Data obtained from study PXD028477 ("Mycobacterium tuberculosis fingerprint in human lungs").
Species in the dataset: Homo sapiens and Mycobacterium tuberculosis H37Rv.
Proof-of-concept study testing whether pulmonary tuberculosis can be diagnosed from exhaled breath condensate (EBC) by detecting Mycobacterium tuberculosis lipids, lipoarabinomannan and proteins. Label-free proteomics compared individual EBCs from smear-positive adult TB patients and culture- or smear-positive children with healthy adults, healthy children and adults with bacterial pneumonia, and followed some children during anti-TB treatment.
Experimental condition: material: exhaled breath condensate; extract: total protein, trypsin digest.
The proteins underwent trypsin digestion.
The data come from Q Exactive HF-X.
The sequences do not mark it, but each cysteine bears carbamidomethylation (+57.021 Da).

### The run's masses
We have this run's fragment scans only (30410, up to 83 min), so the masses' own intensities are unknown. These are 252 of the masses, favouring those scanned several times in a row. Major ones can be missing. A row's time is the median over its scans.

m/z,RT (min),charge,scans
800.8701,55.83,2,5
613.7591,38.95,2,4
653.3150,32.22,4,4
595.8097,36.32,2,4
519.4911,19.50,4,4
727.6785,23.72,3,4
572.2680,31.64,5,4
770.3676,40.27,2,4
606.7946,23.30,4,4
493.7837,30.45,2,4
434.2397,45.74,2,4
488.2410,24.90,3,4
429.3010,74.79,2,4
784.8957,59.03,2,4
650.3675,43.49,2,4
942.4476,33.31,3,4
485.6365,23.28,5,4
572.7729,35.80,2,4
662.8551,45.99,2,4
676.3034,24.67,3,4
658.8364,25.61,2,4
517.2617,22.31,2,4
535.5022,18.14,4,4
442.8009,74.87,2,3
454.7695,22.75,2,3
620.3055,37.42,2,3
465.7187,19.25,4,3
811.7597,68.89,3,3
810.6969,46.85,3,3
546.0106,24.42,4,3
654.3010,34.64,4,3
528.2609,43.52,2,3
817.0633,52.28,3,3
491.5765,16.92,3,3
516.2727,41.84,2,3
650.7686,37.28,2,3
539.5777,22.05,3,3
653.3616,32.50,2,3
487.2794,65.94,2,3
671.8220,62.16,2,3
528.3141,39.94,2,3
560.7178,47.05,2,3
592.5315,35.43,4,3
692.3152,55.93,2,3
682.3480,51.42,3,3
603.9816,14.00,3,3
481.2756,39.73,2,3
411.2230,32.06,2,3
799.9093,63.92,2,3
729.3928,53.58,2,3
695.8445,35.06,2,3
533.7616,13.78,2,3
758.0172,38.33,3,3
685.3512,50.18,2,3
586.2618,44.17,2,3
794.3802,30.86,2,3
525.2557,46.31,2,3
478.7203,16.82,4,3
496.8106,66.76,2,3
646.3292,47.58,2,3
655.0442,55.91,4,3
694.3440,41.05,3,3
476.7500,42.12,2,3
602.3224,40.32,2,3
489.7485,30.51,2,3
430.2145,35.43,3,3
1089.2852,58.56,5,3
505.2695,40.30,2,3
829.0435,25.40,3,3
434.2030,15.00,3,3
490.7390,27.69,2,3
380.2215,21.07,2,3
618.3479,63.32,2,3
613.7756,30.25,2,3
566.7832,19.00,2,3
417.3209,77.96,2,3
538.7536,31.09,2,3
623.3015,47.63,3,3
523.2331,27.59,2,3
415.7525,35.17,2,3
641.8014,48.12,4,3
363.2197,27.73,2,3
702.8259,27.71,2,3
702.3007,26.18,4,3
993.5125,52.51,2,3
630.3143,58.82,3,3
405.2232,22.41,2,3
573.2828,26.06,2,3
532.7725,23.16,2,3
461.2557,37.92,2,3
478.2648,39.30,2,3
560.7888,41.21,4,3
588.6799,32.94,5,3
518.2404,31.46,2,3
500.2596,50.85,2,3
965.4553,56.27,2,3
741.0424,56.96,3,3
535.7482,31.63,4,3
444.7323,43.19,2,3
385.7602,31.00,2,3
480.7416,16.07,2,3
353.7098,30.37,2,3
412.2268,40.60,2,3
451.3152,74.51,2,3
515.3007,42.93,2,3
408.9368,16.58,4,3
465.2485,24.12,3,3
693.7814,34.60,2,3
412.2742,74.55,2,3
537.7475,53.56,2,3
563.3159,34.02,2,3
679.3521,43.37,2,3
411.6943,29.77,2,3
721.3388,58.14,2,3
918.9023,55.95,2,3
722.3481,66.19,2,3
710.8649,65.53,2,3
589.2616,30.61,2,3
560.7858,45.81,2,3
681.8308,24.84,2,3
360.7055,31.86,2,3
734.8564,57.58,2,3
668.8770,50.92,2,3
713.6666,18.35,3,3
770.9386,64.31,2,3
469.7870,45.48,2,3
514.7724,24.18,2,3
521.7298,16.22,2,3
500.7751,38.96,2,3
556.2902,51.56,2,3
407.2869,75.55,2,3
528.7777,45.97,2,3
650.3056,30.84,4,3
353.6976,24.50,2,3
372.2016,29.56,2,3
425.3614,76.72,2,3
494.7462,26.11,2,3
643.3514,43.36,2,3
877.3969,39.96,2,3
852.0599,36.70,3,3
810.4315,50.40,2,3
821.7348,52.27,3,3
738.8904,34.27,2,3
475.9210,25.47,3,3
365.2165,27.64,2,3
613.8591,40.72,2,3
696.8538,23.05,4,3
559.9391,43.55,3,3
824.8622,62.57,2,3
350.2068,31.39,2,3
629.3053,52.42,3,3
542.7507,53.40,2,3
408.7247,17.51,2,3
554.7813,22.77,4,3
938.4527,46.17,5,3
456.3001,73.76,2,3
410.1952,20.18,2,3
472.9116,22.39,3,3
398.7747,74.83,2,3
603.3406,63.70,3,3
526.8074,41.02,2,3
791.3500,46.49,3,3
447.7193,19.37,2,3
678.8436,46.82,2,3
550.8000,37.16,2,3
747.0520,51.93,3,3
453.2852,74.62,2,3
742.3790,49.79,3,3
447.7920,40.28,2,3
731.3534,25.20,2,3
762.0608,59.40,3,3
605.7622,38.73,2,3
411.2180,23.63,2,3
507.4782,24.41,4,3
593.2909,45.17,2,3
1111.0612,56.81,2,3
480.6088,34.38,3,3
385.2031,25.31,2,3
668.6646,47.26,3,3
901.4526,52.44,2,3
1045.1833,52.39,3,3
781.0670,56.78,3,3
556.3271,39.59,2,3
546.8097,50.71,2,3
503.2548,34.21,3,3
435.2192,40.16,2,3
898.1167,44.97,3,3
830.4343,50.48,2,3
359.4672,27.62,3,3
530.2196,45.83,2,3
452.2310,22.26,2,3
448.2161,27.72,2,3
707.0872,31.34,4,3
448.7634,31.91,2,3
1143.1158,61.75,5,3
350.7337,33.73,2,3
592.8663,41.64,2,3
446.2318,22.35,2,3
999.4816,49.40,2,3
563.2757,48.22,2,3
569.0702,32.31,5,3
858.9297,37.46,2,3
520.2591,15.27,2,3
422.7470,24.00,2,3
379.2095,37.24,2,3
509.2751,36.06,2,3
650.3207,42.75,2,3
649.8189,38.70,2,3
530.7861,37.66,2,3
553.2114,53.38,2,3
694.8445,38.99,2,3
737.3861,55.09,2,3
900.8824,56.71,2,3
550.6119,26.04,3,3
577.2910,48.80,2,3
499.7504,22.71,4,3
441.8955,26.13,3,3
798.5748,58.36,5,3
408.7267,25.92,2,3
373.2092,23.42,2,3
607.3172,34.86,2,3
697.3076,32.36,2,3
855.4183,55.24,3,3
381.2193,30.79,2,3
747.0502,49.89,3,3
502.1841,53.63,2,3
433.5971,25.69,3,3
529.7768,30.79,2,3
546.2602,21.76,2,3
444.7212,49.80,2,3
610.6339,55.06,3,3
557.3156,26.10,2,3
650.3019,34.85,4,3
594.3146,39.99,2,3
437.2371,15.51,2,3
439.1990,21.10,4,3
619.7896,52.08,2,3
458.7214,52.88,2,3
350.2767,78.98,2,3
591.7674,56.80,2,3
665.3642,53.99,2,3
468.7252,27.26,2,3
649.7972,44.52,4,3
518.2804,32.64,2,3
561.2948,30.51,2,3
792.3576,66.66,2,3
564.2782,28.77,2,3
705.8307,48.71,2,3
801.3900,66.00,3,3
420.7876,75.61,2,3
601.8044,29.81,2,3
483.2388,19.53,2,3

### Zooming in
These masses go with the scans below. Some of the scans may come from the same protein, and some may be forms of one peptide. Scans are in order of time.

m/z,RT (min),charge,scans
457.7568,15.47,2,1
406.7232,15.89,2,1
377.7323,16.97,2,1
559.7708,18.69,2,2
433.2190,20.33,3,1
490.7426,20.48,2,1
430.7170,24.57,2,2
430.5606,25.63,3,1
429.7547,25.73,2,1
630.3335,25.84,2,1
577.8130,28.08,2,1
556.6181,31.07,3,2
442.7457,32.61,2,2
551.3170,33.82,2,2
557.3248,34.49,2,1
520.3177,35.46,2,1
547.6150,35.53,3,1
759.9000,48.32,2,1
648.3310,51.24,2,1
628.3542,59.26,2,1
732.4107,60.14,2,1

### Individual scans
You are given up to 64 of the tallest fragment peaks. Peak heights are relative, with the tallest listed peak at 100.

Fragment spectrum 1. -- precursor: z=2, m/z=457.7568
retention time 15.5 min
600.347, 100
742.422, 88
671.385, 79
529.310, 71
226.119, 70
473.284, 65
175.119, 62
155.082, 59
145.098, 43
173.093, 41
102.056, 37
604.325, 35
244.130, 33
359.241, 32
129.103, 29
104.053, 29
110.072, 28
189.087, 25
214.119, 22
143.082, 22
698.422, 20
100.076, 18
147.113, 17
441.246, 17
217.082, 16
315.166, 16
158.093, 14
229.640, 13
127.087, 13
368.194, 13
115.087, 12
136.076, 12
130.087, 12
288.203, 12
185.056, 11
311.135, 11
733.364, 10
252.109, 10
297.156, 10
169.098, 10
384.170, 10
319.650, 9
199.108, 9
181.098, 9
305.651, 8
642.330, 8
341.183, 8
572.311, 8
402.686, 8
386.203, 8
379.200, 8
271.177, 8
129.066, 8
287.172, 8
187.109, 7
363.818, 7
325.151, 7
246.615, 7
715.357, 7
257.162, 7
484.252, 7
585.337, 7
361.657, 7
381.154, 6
ID: ATAAAAPSVR - firm, 99%
Protein: Phosphoglucosamine mutase (glmM, P9WN41)
Fragment assignments:
115.087  int AA-CO
143.082  int AA
145.098  a(2)
155.082  b(2)-H2O
158.093  y(1)-NH3
169.098  int AP
173.093  b(2)
175.119  y(1)
187.109  int SV
214.119  int AAA
226.119  b(3)-H2O
244.130  b(3)
257.162  y(2)-NH3
287.172  a(4)
297.156  b(4)-H2O
315.166  b(4)
368.194  b(5)-H2O
386.203  b(5)
441.246  y(4)-NH3
529.310  y(5)
600.347  y(6)
671.385  y(7)
742.422  y(8)
Looks chimeric with: KNHEEEMNALR/3 at m/z 457.55, with y(2) 288.203, y(3) 359.241, y(4) 473.284, y(5) 604.325, y(6) 733.364

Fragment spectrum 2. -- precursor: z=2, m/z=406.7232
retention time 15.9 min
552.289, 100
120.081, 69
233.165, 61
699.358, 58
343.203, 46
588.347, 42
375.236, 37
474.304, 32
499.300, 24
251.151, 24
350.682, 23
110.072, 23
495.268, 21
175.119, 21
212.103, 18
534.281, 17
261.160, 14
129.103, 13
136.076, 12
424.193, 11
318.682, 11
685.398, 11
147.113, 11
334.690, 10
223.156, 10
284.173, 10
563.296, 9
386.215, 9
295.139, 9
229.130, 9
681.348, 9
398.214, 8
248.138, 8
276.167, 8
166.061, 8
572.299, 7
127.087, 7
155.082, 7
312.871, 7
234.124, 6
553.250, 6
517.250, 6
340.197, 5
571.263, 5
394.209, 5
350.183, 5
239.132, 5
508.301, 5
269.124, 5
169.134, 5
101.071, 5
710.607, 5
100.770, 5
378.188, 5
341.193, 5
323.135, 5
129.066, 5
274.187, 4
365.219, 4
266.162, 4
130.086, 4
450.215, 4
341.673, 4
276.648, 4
ID: IFGPGGHK - firm, 99%
Protein: Phosphoglucosamine mutase (glmM, P9WN41)
Fragment assignments:
110.072  imm H
120.081  imm F
127.087  int GP-CO
129.103  y(1)-H2O
130.086  y(1)-NH3
147.113  y(1)
155.082  int GP
212.103  int GPG
233.165  a(2)
248.138  y(5)++
261.160  b(2)
266.162  y(2)-H2O
269.124  int GPGG
276.648  y(6)++
284.173  y(2)
341.193  y(3)
341.673  y(7)-NH3++
350.183  y(7)++
398.214  y(4)
495.268  y(5)
552.289  y(6)
699.358  y(7)
Looks chimeric with: AGPNVVTR/2 at m/z 407.23, with b(2) 129.066, y(1) 175.119, y(2) 276.167, y(3) 375.236, y(4) 474.304, y(5) 588.347, y(6) 685.398

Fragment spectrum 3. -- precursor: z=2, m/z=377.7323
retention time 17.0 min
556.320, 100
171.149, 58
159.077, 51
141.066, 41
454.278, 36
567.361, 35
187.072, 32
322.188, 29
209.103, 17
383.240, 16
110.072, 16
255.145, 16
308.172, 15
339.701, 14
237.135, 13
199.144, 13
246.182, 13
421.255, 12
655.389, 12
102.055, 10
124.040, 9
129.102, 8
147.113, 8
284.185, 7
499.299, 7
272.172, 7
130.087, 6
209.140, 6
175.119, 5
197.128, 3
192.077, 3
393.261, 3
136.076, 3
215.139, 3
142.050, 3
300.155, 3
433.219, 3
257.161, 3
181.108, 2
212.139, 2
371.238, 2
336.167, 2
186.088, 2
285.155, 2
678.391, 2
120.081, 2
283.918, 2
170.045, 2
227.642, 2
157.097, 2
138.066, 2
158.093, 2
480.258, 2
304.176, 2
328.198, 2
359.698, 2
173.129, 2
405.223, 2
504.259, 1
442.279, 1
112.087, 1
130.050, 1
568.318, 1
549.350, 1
ID: VVGGAVPR - firm, 99%
Protein: Elongation factor G-like protein (MT0128, P9WNM8) (or a close relative)
Fragment assignments:
112.087  imm R-NH3
158.093  y(1)-NH3
171.149  a(2)
175.119  y(1)
186.088  int GGA
199.144  b(2)
255.145  y(2)-NH3
272.172  y(2)
285.155  int VGGA
328.198  y(7)++
371.238  y(3)
442.279  y(4)
499.299  y(5)
556.320  y(6)
655.389  y(7)

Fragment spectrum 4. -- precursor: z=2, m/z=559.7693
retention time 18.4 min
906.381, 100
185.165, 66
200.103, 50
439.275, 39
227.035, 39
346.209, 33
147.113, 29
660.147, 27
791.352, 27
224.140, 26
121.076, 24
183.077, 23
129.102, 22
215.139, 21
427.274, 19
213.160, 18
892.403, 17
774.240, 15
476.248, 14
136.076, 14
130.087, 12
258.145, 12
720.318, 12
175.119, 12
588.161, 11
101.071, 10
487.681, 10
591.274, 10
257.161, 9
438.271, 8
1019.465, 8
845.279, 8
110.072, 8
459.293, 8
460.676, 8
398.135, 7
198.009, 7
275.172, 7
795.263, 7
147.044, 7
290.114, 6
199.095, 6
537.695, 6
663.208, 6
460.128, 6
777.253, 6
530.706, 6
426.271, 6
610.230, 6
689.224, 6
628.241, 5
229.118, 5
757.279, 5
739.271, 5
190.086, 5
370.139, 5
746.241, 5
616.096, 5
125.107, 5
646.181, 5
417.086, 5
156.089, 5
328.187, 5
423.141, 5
ID: VIDAEDATER - firm, 99%
Protein: Phosphoglucosamine mutase (glmM, P9WN41)
Fragment assignments:
175.119  y(1)
185.165  a(2)
213.160  b(2)
328.187  b(3)
476.248  y(4)
591.274  y(5)
720.318  y(6)
791.352  y(7)
906.381  y(8)
1019.465  y(9)

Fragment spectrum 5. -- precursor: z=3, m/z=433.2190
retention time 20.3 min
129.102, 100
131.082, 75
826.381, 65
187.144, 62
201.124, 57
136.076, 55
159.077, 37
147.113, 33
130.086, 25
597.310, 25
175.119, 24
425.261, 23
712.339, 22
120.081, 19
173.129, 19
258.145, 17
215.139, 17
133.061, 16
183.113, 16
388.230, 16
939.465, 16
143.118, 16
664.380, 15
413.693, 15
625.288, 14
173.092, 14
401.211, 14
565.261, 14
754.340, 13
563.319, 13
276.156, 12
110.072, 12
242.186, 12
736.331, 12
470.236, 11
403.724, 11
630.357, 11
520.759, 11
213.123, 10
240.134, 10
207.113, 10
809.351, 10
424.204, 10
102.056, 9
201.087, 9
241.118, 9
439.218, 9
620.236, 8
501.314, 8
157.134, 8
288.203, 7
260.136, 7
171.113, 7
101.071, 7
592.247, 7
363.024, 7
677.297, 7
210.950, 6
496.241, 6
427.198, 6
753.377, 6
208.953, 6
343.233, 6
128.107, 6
ID: SAVTLNDGDHIR - good, 90%
Protein: Transcriptional regulatory protein EmbR (embR, P9WGJ9)
Fragment assignments:
110.072  imm H
131.082  a(2)
159.077  b(2)
175.119  y(1)
240.134  b(3)-H2O
258.145  b(3)
288.203  y(2)
413.693  y(7)++
425.261  y(3)
470.236  y(8)++
520.759  y(9)++
597.310  y(5)
712.339  y(6)
809.351  y(7)-NH3
826.381  y(7)
939.465  y(8)

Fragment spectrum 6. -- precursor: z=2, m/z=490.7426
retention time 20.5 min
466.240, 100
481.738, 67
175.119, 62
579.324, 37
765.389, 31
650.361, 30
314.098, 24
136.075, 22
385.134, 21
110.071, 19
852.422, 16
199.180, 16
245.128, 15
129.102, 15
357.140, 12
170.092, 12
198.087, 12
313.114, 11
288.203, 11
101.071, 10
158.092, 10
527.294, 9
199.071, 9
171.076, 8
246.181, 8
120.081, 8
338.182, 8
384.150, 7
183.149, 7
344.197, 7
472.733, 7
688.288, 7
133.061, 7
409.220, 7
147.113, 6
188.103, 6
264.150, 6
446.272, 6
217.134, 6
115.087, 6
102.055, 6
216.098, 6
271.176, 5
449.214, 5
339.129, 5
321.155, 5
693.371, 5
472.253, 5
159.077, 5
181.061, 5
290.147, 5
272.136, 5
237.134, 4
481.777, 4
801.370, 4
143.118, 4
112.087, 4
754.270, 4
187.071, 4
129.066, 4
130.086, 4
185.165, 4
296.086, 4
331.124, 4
ID: QSDALGAYR - firm, 99%
Protein: Transcriptional regulatory protein EmbR (embR, P9WGJ9)
Fragment assignments:
101.071  a(1)
112.087  imm R-NH3
129.066  int GA
136.075  imm Y
158.092  y(1)-NH3
159.077  int DA-CO
175.119  y(1)
187.071  int DA
188.103  a(2)
198.087  b(2)-H2O
199.071  b(2)-NH3
216.098  b(2)
313.114  b(3)-H2O
314.098  b(3)-NH3
321.155  y(2)-NH3
331.124  b(3)
338.182  y(2)
384.150  b(4)-H2O
385.134  b(4)-NH3
409.220  y(3)
449.214  y(4)-NH3
466.240  y(4)
481.738  precursor-H2O++
579.324  y(5)
650.361  y(6)
765.389  y(7)
852.422  y(8)

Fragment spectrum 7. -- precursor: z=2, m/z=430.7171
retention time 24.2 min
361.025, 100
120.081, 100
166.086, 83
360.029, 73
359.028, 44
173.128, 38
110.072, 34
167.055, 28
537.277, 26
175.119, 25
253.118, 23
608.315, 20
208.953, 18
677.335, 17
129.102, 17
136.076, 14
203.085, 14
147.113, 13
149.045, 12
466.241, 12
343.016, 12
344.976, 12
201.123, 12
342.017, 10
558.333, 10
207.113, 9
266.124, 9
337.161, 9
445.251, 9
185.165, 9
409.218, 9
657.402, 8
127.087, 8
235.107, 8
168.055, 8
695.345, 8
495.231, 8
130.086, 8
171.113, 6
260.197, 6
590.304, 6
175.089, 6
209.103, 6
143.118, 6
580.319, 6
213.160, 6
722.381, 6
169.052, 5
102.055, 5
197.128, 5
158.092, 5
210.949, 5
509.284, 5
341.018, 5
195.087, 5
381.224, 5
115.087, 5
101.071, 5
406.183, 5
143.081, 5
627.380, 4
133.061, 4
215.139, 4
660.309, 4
ID: SLAHGAASF - firm, 99%
Protein: Elongation factor G-like protein (MT0128, P9WNM8) (or a close relative)
Fragment assignments:
110.072  imm H
120.081  imm F
166.086  y(1)
173.128  a(2)
201.123  b(2)
235.107  y(2)-H2O
253.118  y(2)
266.124  int AHG
337.161  int AHGA
381.224  a(4)
409.218  b(4)
466.241  b(5)
509.284  a(6)
537.277  b(6)
580.319  a(7)
590.304  b(7)-H2O
608.315  b(7)
660.309  y(7)
677.335  b(8)-H2O
695.345  b(8)

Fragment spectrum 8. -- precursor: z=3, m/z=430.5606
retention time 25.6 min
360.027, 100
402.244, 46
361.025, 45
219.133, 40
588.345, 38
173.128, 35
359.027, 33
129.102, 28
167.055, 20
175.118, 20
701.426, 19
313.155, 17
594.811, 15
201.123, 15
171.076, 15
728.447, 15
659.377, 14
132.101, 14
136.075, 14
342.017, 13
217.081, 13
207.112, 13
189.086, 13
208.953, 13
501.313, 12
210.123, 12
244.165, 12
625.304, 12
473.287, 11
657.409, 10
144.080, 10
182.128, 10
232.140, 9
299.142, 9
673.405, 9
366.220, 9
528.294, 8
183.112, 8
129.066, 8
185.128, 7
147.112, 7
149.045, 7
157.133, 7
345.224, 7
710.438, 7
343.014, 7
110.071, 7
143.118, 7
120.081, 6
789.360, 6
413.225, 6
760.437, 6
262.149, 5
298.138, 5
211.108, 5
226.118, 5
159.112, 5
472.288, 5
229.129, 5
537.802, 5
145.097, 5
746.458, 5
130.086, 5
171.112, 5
ID: TDEDKLSVGLGR - firm, 99%
Protein: Elongation factor G-like protein (MT0128, P9WNM8) (or a close relative)
Fragment assignments:
175.118  y(1)
189.086  a(2)
217.081  b(2)
232.140  y(2)
345.224  y(3)
402.244  y(4)
501.313  y(5)
528.294  y(10)-H2O++
588.345  y(6)
594.811  y(11)++
701.426  y(7)
789.360  b(7)

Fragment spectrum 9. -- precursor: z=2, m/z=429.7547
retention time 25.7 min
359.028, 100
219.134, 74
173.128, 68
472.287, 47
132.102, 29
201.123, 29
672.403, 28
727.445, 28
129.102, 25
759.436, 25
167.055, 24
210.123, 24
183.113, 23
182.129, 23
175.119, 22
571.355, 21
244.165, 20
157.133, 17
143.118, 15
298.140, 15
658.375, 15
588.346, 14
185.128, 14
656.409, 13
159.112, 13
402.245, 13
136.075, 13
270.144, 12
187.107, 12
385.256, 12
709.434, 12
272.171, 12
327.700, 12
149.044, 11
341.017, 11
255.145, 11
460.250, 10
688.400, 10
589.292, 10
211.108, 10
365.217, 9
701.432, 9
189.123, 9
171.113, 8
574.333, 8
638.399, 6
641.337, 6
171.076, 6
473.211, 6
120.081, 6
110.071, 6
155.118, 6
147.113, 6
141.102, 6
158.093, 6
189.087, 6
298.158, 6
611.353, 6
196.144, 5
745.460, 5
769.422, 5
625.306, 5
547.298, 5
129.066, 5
ID: SLSVLSPR - good, 85%; else none of these - speculative, 15%
Protein: Smoothelin (SMTN, P53814, Homo sapiens)
Fragment assignments:
158.093  y(1)-NH3
173.128  a(2)
175.119  y(1)
183.113  b(2)-H2O
201.123  b(2)
255.145  y(2)-NH3
270.144  b(3)-H2O
272.171  y(2)
472.287  y(4)
571.355  y(5)

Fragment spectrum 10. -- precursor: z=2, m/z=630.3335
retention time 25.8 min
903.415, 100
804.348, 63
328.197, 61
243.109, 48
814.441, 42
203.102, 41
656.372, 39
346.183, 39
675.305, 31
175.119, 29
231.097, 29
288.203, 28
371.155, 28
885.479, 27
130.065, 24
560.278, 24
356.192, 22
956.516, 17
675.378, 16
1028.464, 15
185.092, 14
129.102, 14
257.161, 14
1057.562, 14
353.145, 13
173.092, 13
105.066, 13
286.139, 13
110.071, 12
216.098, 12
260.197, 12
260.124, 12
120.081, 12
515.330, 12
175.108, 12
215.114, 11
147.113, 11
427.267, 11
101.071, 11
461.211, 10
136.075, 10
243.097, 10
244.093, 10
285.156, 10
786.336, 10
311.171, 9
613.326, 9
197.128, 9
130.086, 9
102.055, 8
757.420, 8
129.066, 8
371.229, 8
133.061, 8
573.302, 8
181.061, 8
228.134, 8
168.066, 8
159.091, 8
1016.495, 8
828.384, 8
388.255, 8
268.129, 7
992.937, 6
ID: TTTAAGTPGVDLR - firm, 99%
Protein: Purine nucleoside phosphorylase Rv2149c (Rv2149c, P9WKD5)
Fragment assignments:
175.108  a(2)
175.119  y(1)
185.092  b(2)-H2O
203.102  b(2)
286.139  b(3)-H2O
288.203  y(2)
656.372  y(6)
757.420  y(7)
814.441  y(8)
885.479  y(9)
956.516  y(10)
1057.562  y(11)

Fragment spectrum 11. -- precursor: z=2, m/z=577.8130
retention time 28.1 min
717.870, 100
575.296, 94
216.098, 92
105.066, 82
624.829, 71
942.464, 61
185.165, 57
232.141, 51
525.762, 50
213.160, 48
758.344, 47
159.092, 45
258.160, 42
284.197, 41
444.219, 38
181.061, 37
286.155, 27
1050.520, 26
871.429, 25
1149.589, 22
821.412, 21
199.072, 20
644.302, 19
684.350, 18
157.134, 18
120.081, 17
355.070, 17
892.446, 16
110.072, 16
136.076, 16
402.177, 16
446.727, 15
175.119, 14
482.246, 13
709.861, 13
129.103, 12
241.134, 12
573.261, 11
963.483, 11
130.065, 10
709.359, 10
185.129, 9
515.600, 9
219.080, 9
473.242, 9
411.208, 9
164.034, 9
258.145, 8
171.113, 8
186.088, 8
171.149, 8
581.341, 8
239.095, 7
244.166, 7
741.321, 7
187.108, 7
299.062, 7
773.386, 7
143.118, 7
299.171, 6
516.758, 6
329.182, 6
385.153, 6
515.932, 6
ID: VIAINAEPN[Deamidated]GR - firm, 99%
Protein: Phosphoglucosamine mutase (glmM, P9WN41)
Fragment assignments:
175.119  y(1)
185.165  a(2)
213.160  b(2)
232.141  y(2)
284.197  b(3)
299.171  int AIN
444.219  y(4)
573.261  y(5)
644.302  y(6)
741.321  y(7)-NH3
758.344  y(7)
871.429  y(8)
942.464  y(9)
963.483  b(10)-NH3

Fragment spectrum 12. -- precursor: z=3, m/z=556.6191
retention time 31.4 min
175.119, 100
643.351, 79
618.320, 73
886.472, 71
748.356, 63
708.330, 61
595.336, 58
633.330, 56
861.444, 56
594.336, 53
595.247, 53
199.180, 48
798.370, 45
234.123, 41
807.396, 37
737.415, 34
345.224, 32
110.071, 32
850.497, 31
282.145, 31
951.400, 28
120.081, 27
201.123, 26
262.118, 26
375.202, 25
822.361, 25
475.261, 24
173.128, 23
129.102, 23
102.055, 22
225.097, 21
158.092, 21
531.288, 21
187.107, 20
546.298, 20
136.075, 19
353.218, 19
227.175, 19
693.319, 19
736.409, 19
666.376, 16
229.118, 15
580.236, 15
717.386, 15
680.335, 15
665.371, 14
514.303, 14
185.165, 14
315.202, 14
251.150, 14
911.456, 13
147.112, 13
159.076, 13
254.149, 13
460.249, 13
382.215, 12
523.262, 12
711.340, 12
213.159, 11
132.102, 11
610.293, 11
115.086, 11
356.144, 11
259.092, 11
ID: LHDNDIVLDSANVSR - firm, 99%
Protein: Transcriptional regulatory protein EmbR (embR, P9WGJ9)
Fragment assignments:
110.071  imm H
158.092  y(1)-NH3
175.119  y(1)
251.150  b(2)
475.261  y(4)
546.298  y(5)
595.247  b(5)
633.330  y(6)
680.335  a(6)
708.330  b(6)
748.356  y(7)
807.396  b(7)
861.444  y(8)
Looks chimeric with: ISISTSGGSFR/2 at m/z 556.29, with b(2) 201.123, y(5) 523.262, y(6) 610.293, y(7) 711.340, y(8) 798.370, y(9) 911.456

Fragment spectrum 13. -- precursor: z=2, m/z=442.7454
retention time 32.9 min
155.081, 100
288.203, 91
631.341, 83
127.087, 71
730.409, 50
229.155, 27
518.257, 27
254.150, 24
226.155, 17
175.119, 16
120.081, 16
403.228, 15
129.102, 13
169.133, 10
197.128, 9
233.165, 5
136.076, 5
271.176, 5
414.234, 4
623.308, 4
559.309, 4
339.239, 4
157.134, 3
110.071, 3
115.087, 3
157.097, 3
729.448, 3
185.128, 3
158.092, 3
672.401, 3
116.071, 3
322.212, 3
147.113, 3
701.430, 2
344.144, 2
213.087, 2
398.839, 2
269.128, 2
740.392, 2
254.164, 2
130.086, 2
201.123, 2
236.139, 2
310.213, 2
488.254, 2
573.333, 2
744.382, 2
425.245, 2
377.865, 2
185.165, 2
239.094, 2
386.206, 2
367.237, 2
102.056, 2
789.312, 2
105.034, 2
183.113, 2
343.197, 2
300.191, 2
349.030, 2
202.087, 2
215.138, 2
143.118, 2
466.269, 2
ID: GPVLDDLR - firm, 99%
Protein: Transcriptional regulatory protein EmbR (embR, P9WGJ9)
Fragment assignments:
127.087  a(2)
155.081  b(2)
158.092  y(1)-NH3
169.133  int PV-CO
175.119  y(1)
197.128  int PV
226.155  a(3)
236.139  b(3)-H2O
254.150  b(3)
271.176  y(2)-NH3
288.203  y(2)
310.213  int PVL
339.239  a(4)
344.144  int LDD
367.237  b(4)
386.206  y(3)-NH3
403.228  y(3)
414.234  y(7)++
518.257  y(4)
631.341  y(5)
730.409  y(6)

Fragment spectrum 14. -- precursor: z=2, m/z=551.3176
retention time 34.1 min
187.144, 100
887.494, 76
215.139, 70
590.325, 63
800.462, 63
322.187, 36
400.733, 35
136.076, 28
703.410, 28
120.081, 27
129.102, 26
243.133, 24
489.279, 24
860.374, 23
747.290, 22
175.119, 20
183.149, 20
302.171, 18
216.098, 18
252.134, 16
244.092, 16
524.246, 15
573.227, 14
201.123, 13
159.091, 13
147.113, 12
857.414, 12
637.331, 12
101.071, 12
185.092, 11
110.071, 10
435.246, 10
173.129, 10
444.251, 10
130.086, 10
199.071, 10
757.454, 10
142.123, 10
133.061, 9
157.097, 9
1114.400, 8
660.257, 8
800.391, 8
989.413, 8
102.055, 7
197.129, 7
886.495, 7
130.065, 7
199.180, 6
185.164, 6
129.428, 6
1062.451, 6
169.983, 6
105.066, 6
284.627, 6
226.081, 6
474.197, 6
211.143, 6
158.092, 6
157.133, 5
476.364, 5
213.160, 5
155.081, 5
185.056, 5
ID: TLSPITSVAGR - firm, 99%
Protein: Molybdopterin molybdenumtransferase 1 (moeA1, P9WJQ7)
Fragment assignments:
157.097  int SP-CO
158.092  y(1)-NH3
173.129  int LS-CO
175.119  y(1)
183.149  int PI-CO
185.092  int SP
187.144  a(2)
197.129  b(2)-H2O
201.123  int LS
211.143  int PI
215.139  b(2)
302.171  b(3)
400.733  y(8)++
435.246  y(9)-H2O++
444.251  y(9)++
489.279  y(5)
590.325  y(6)
703.410  y(7)
800.462  y(8)
887.494  y(9)
Looks chimeric with: NEGYISDFR/2 at m/z 550.75, with b(2) 244.092, y(2) 322.187, y(4) 524.246, y(5) 637.331, y(6) 800.391, y(7) 857.414

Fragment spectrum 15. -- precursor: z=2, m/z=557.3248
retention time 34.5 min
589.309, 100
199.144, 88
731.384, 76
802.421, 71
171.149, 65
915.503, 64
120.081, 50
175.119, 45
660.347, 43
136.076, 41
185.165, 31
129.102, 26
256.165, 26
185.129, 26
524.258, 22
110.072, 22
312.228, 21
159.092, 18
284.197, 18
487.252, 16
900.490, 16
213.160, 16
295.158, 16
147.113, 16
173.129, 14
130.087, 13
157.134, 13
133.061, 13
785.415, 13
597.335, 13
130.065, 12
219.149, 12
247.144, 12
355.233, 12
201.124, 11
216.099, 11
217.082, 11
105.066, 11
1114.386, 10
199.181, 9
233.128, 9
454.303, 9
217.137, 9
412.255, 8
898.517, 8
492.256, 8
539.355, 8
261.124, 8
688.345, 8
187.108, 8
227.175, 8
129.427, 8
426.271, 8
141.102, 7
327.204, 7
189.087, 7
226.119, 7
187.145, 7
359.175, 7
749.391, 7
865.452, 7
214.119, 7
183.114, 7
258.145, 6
ID: VVLAAAPPGYR - firm, 99%
Protein: Transcriptional regulatory protein EmbR (embR, P9WGJ9)
Fragment assignments:
136.076  imm Y
157.134  int LA-CO
171.149  a(2)
175.119  y(1)
185.129  int LA
185.165  int VL-CO
199.144  b(2)
213.160  int VL
214.119  int AAA
256.165  int LAA
284.197  int VLA
295.158  y(5)++
312.228  b(3)
327.204  int LAAA
355.233  int VLAA
454.303  b(5)
492.256  y(4)
589.309  y(5)
660.347  y(6)
731.384  y(7)
802.421  y(8)
915.503  y(9)

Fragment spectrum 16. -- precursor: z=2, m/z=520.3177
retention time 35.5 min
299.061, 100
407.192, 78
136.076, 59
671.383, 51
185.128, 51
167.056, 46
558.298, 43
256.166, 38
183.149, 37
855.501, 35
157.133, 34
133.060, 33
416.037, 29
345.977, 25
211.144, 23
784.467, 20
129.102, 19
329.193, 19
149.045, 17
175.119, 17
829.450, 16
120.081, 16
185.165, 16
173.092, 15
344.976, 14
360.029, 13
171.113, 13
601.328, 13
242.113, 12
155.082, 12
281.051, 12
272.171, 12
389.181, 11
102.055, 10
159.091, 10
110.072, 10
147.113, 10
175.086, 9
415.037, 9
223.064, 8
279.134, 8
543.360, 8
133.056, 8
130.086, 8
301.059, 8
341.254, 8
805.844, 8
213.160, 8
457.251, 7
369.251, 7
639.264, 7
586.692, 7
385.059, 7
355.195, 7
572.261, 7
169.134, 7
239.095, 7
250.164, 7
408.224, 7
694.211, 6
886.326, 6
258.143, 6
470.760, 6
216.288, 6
ID: LAALLTQPGR - firm, 99%
Protein: Cell division protein FtsQ (ftsQ, P9WNA1)
Fragment assignments:
157.133  a(2)
175.119  y(1)
185.128  b(2)
256.166  b(3)
329.193  y(3)
341.254  a(4)
369.251  b(4)
457.251  y(4)
558.298  y(5)
671.383  y(6)
784.467  y(7)
855.501  y(8)

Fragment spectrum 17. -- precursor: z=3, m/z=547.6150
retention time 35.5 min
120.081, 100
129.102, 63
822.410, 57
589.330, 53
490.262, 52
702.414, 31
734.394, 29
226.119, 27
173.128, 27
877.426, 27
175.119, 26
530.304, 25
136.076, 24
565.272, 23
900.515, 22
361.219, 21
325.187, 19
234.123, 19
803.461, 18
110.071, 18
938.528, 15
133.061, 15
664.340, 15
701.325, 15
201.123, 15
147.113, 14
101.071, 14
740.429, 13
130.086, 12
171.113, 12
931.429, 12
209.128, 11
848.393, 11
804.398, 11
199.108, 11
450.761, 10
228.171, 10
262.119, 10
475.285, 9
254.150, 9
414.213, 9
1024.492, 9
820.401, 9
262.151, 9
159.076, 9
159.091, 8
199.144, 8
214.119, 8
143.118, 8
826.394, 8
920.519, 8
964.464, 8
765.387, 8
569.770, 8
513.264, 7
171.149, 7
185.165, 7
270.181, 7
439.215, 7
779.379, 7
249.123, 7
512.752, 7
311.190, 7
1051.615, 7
ID: VAMHPGSVQGFGQLGR - good, 90%
Protein: Molybdopterin molybdenumtransferase 1 (moeA1, P9WJQ7)
Fragment assignments:
101.071  imm Q
110.071  imm H
120.081  imm F
143.118  a(2)
171.113  b(2)
175.119  y(1)
262.119  int GFG
439.215  b(4)
530.304  y(5)
734.394  y(7)
779.379  b(8)
964.464  b(10)
Looks chimeric with: KVPQVSTPTLVEVSR/3 at m/z 547.32, with b(2) 228.171, y(2) 262.151, y(3) 361.219, y(4) 490.262, y(5) 589.330, y(6) 702.414, b(7) 740.429, y(7) 803.461, y(8) 900.515, b(9) 938.528, b(10) 1051.615

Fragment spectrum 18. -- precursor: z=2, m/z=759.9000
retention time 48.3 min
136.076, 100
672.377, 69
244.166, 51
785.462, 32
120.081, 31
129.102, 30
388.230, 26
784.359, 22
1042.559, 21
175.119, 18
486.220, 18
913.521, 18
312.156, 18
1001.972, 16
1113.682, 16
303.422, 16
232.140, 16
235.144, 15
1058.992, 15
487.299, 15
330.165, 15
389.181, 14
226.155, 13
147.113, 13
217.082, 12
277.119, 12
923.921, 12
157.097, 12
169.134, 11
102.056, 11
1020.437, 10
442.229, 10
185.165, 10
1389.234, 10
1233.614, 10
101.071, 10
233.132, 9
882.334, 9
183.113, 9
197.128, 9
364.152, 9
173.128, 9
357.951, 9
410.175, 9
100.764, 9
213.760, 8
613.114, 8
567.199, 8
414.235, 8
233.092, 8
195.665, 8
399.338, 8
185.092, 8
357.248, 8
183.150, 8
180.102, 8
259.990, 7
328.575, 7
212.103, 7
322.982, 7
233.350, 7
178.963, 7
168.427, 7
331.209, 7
ID: LSEFEQLGQVGVGR - firm, 99%
Protein: Chorismate pyruvate-lyase (Rv2949c, P9WIC5)
Fragment assignments:
101.071  imm Q
102.056  imm E
120.081  imm F
173.128  a(2)
175.119  y(1)
183.113  b(2)-H2O
232.140  y(2)
312.156  b(3)-H2O
330.165  b(3)
331.209  y(3)
364.152  int SEF
388.230  y(4)
487.299  y(5)
672.377  y(7)
785.462  y(8)
913.521  y(9)
1042.559  y(10)

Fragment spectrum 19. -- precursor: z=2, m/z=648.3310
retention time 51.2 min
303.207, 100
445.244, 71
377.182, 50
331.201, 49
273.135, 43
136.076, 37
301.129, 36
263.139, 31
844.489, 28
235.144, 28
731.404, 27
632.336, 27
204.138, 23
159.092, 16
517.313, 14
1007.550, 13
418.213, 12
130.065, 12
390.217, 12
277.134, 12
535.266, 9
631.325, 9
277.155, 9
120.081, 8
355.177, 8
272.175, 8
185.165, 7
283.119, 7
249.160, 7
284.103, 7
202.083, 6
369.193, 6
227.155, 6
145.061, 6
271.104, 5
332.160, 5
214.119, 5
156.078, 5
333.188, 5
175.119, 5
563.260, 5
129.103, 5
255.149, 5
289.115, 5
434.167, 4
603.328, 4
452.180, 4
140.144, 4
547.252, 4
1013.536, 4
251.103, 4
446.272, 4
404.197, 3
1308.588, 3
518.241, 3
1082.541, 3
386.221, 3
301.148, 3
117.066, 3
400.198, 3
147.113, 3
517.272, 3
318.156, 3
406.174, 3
ID: SGGSYLVDAITGR - firm, 99%
Protein: L-lysine-epsilon aminotransferase (lat, P9WQ77)
Fragment assignments:
117.066  a(2)
136.076  imm Y
145.061  b(2)
175.119  y(1)
202.083  b(3)
271.104  b(4)-H2O
289.115  b(4)
333.188  y(3)
434.167  b(5)-H2O
446.272  y(4)
452.180  b(5)
517.313  y(5)
547.252  b(6)-H2O
632.336  y(6)
731.404  y(7)
844.489  y(8)
1007.550  y(9)

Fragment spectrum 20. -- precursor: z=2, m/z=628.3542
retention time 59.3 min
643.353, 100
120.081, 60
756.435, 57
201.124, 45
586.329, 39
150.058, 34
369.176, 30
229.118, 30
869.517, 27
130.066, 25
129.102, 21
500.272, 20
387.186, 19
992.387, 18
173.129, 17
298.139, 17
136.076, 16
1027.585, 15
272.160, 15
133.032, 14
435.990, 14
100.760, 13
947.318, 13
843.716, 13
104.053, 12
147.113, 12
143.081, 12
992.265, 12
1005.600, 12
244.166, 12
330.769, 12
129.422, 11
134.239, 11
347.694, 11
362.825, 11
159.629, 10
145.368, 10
ID: DISALLGPAVSGR - good, 90%
Protein: Purine nucleoside phosphorylase Rv2149c (Rv2149c, P9WKD5)
Fragment assignments:
201.124  a(2)
229.118  b(2)
272.160  int ISA
298.139  b(3)-H2O
369.176  b(4)-H2O
387.186  b(4)
500.272  b(5)
586.329  y(6)
643.353  y(7)
756.435  y(8)
869.517  y(9)
1027.585  y(11)

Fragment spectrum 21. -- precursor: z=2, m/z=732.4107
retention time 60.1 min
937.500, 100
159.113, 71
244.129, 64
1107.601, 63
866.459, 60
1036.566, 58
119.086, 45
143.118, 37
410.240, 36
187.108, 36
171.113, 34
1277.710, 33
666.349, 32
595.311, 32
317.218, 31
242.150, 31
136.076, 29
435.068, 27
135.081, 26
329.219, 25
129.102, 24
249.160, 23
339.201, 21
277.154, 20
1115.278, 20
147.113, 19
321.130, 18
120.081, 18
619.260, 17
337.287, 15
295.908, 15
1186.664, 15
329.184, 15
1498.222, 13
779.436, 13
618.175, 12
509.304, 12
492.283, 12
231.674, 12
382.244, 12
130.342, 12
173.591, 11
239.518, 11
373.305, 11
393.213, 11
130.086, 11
ID: SVGLAVASLAYDGIK - firm, 99%
Protein: Elongation factor G-like protein (MT0128, P9WNM8) (or a close relative)
Fragment assignments:
129.102  y(1)-H2O
130.086  y(1)-NH3
136.076  imm Y
143.118  int GL-CO
147.113  y(1)
159.113  a(2)
171.113  int GL
187.108  b(2)
242.150  int GLA
244.129  b(3)
317.218  y(3)
329.184  int AVAS
339.201  b(4)-H2O
410.240  b(5)-H2O
509.304  b(6)-H2O
595.311  y(5)
666.349  y(6)
779.436  y(7)
866.459  y(8)
937.500  y(9)
1036.566  y(10)
1107.601  y(11)
1277.710  y(13)

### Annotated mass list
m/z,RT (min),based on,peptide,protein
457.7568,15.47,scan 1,ATAAAAPSVR,glmM
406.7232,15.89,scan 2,IFGPGGHK,glmM
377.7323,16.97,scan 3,VVGGAVPR,MT0128 (or a close relative)
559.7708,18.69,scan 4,VIDAEDATER,glmM
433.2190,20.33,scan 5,SAVTLNDGDHIR,embR
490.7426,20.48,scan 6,QSDALGAYR,embR
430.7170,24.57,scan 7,SLAHGAASF,MT0128 (or a close relative)
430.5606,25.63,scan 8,TDEDKLSVGLGR,MT0128 (or a close relative)
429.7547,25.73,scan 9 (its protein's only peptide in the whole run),SLSVLSPR,SMTN (rests on one peptide)
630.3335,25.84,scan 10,TTTAAGTPGVDLR,Rv2149c
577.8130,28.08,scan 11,VIAINAEPN[Deamidated]GR,glmM
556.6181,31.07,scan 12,LHDNDIVLDSANVSR,embR
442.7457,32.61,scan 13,GPVLDDLR,embR
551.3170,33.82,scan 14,TLSPITSVAGR,moeA1
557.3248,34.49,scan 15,VVLAAAPPGYR,embR
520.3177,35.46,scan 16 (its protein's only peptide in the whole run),LAALLTQPGR,ftsQ (rests on one peptide)
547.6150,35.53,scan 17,VAMHPGSVQGFGQLGR,moeA1
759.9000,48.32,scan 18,LSEFEQLGQVGVGR,Rv2949c
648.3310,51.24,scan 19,SGGSYLVDAITGR,lat
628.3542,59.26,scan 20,DISALLGPAVSGR,Rv2149c
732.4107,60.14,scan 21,SVGLAVASLAYDGIK,MT0128 (or a close relative)

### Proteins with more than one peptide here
- Scans 1, 2, 4 and 11: 4 peptides of Phosphoglucosamine mutase (glmM, P9WN41). These scans cover residues 113-120, 152-161, 203-213 and 385-394 of its 448 residues.
- Scans 3, 7, 8 and 21: 4 peptides of Elongation factor G-like protein (MT0128, P9WNM8). These scans cover residues 75-89, 440-451, 550-557 and 683-691 of its 714 residues. Each could also come from a close relative.
- Scans 5, 6, 12, 13 and 15: 5 peptides of Transcriptional regulatory protein EmbR (embR, P9WGJ9). These scans cover residues 92-102, 147-154, 221-229, 313-327 and 359-370 of its 388 residues.
- Scans 10 and 20: 2 peptides of Purine nucleoside phosphorylase Rv2149c (Rv2149c, P9WKD5). These scans cover residues 158-170 and 191-203 of its 250 residues.
- Scans 14 and 17: 2 peptides of Molybdopterin molybdenumtransferase 1 (moeA1, P9WJQ7). These scans cover residues 289-304 and 349-359 of its 426 residues.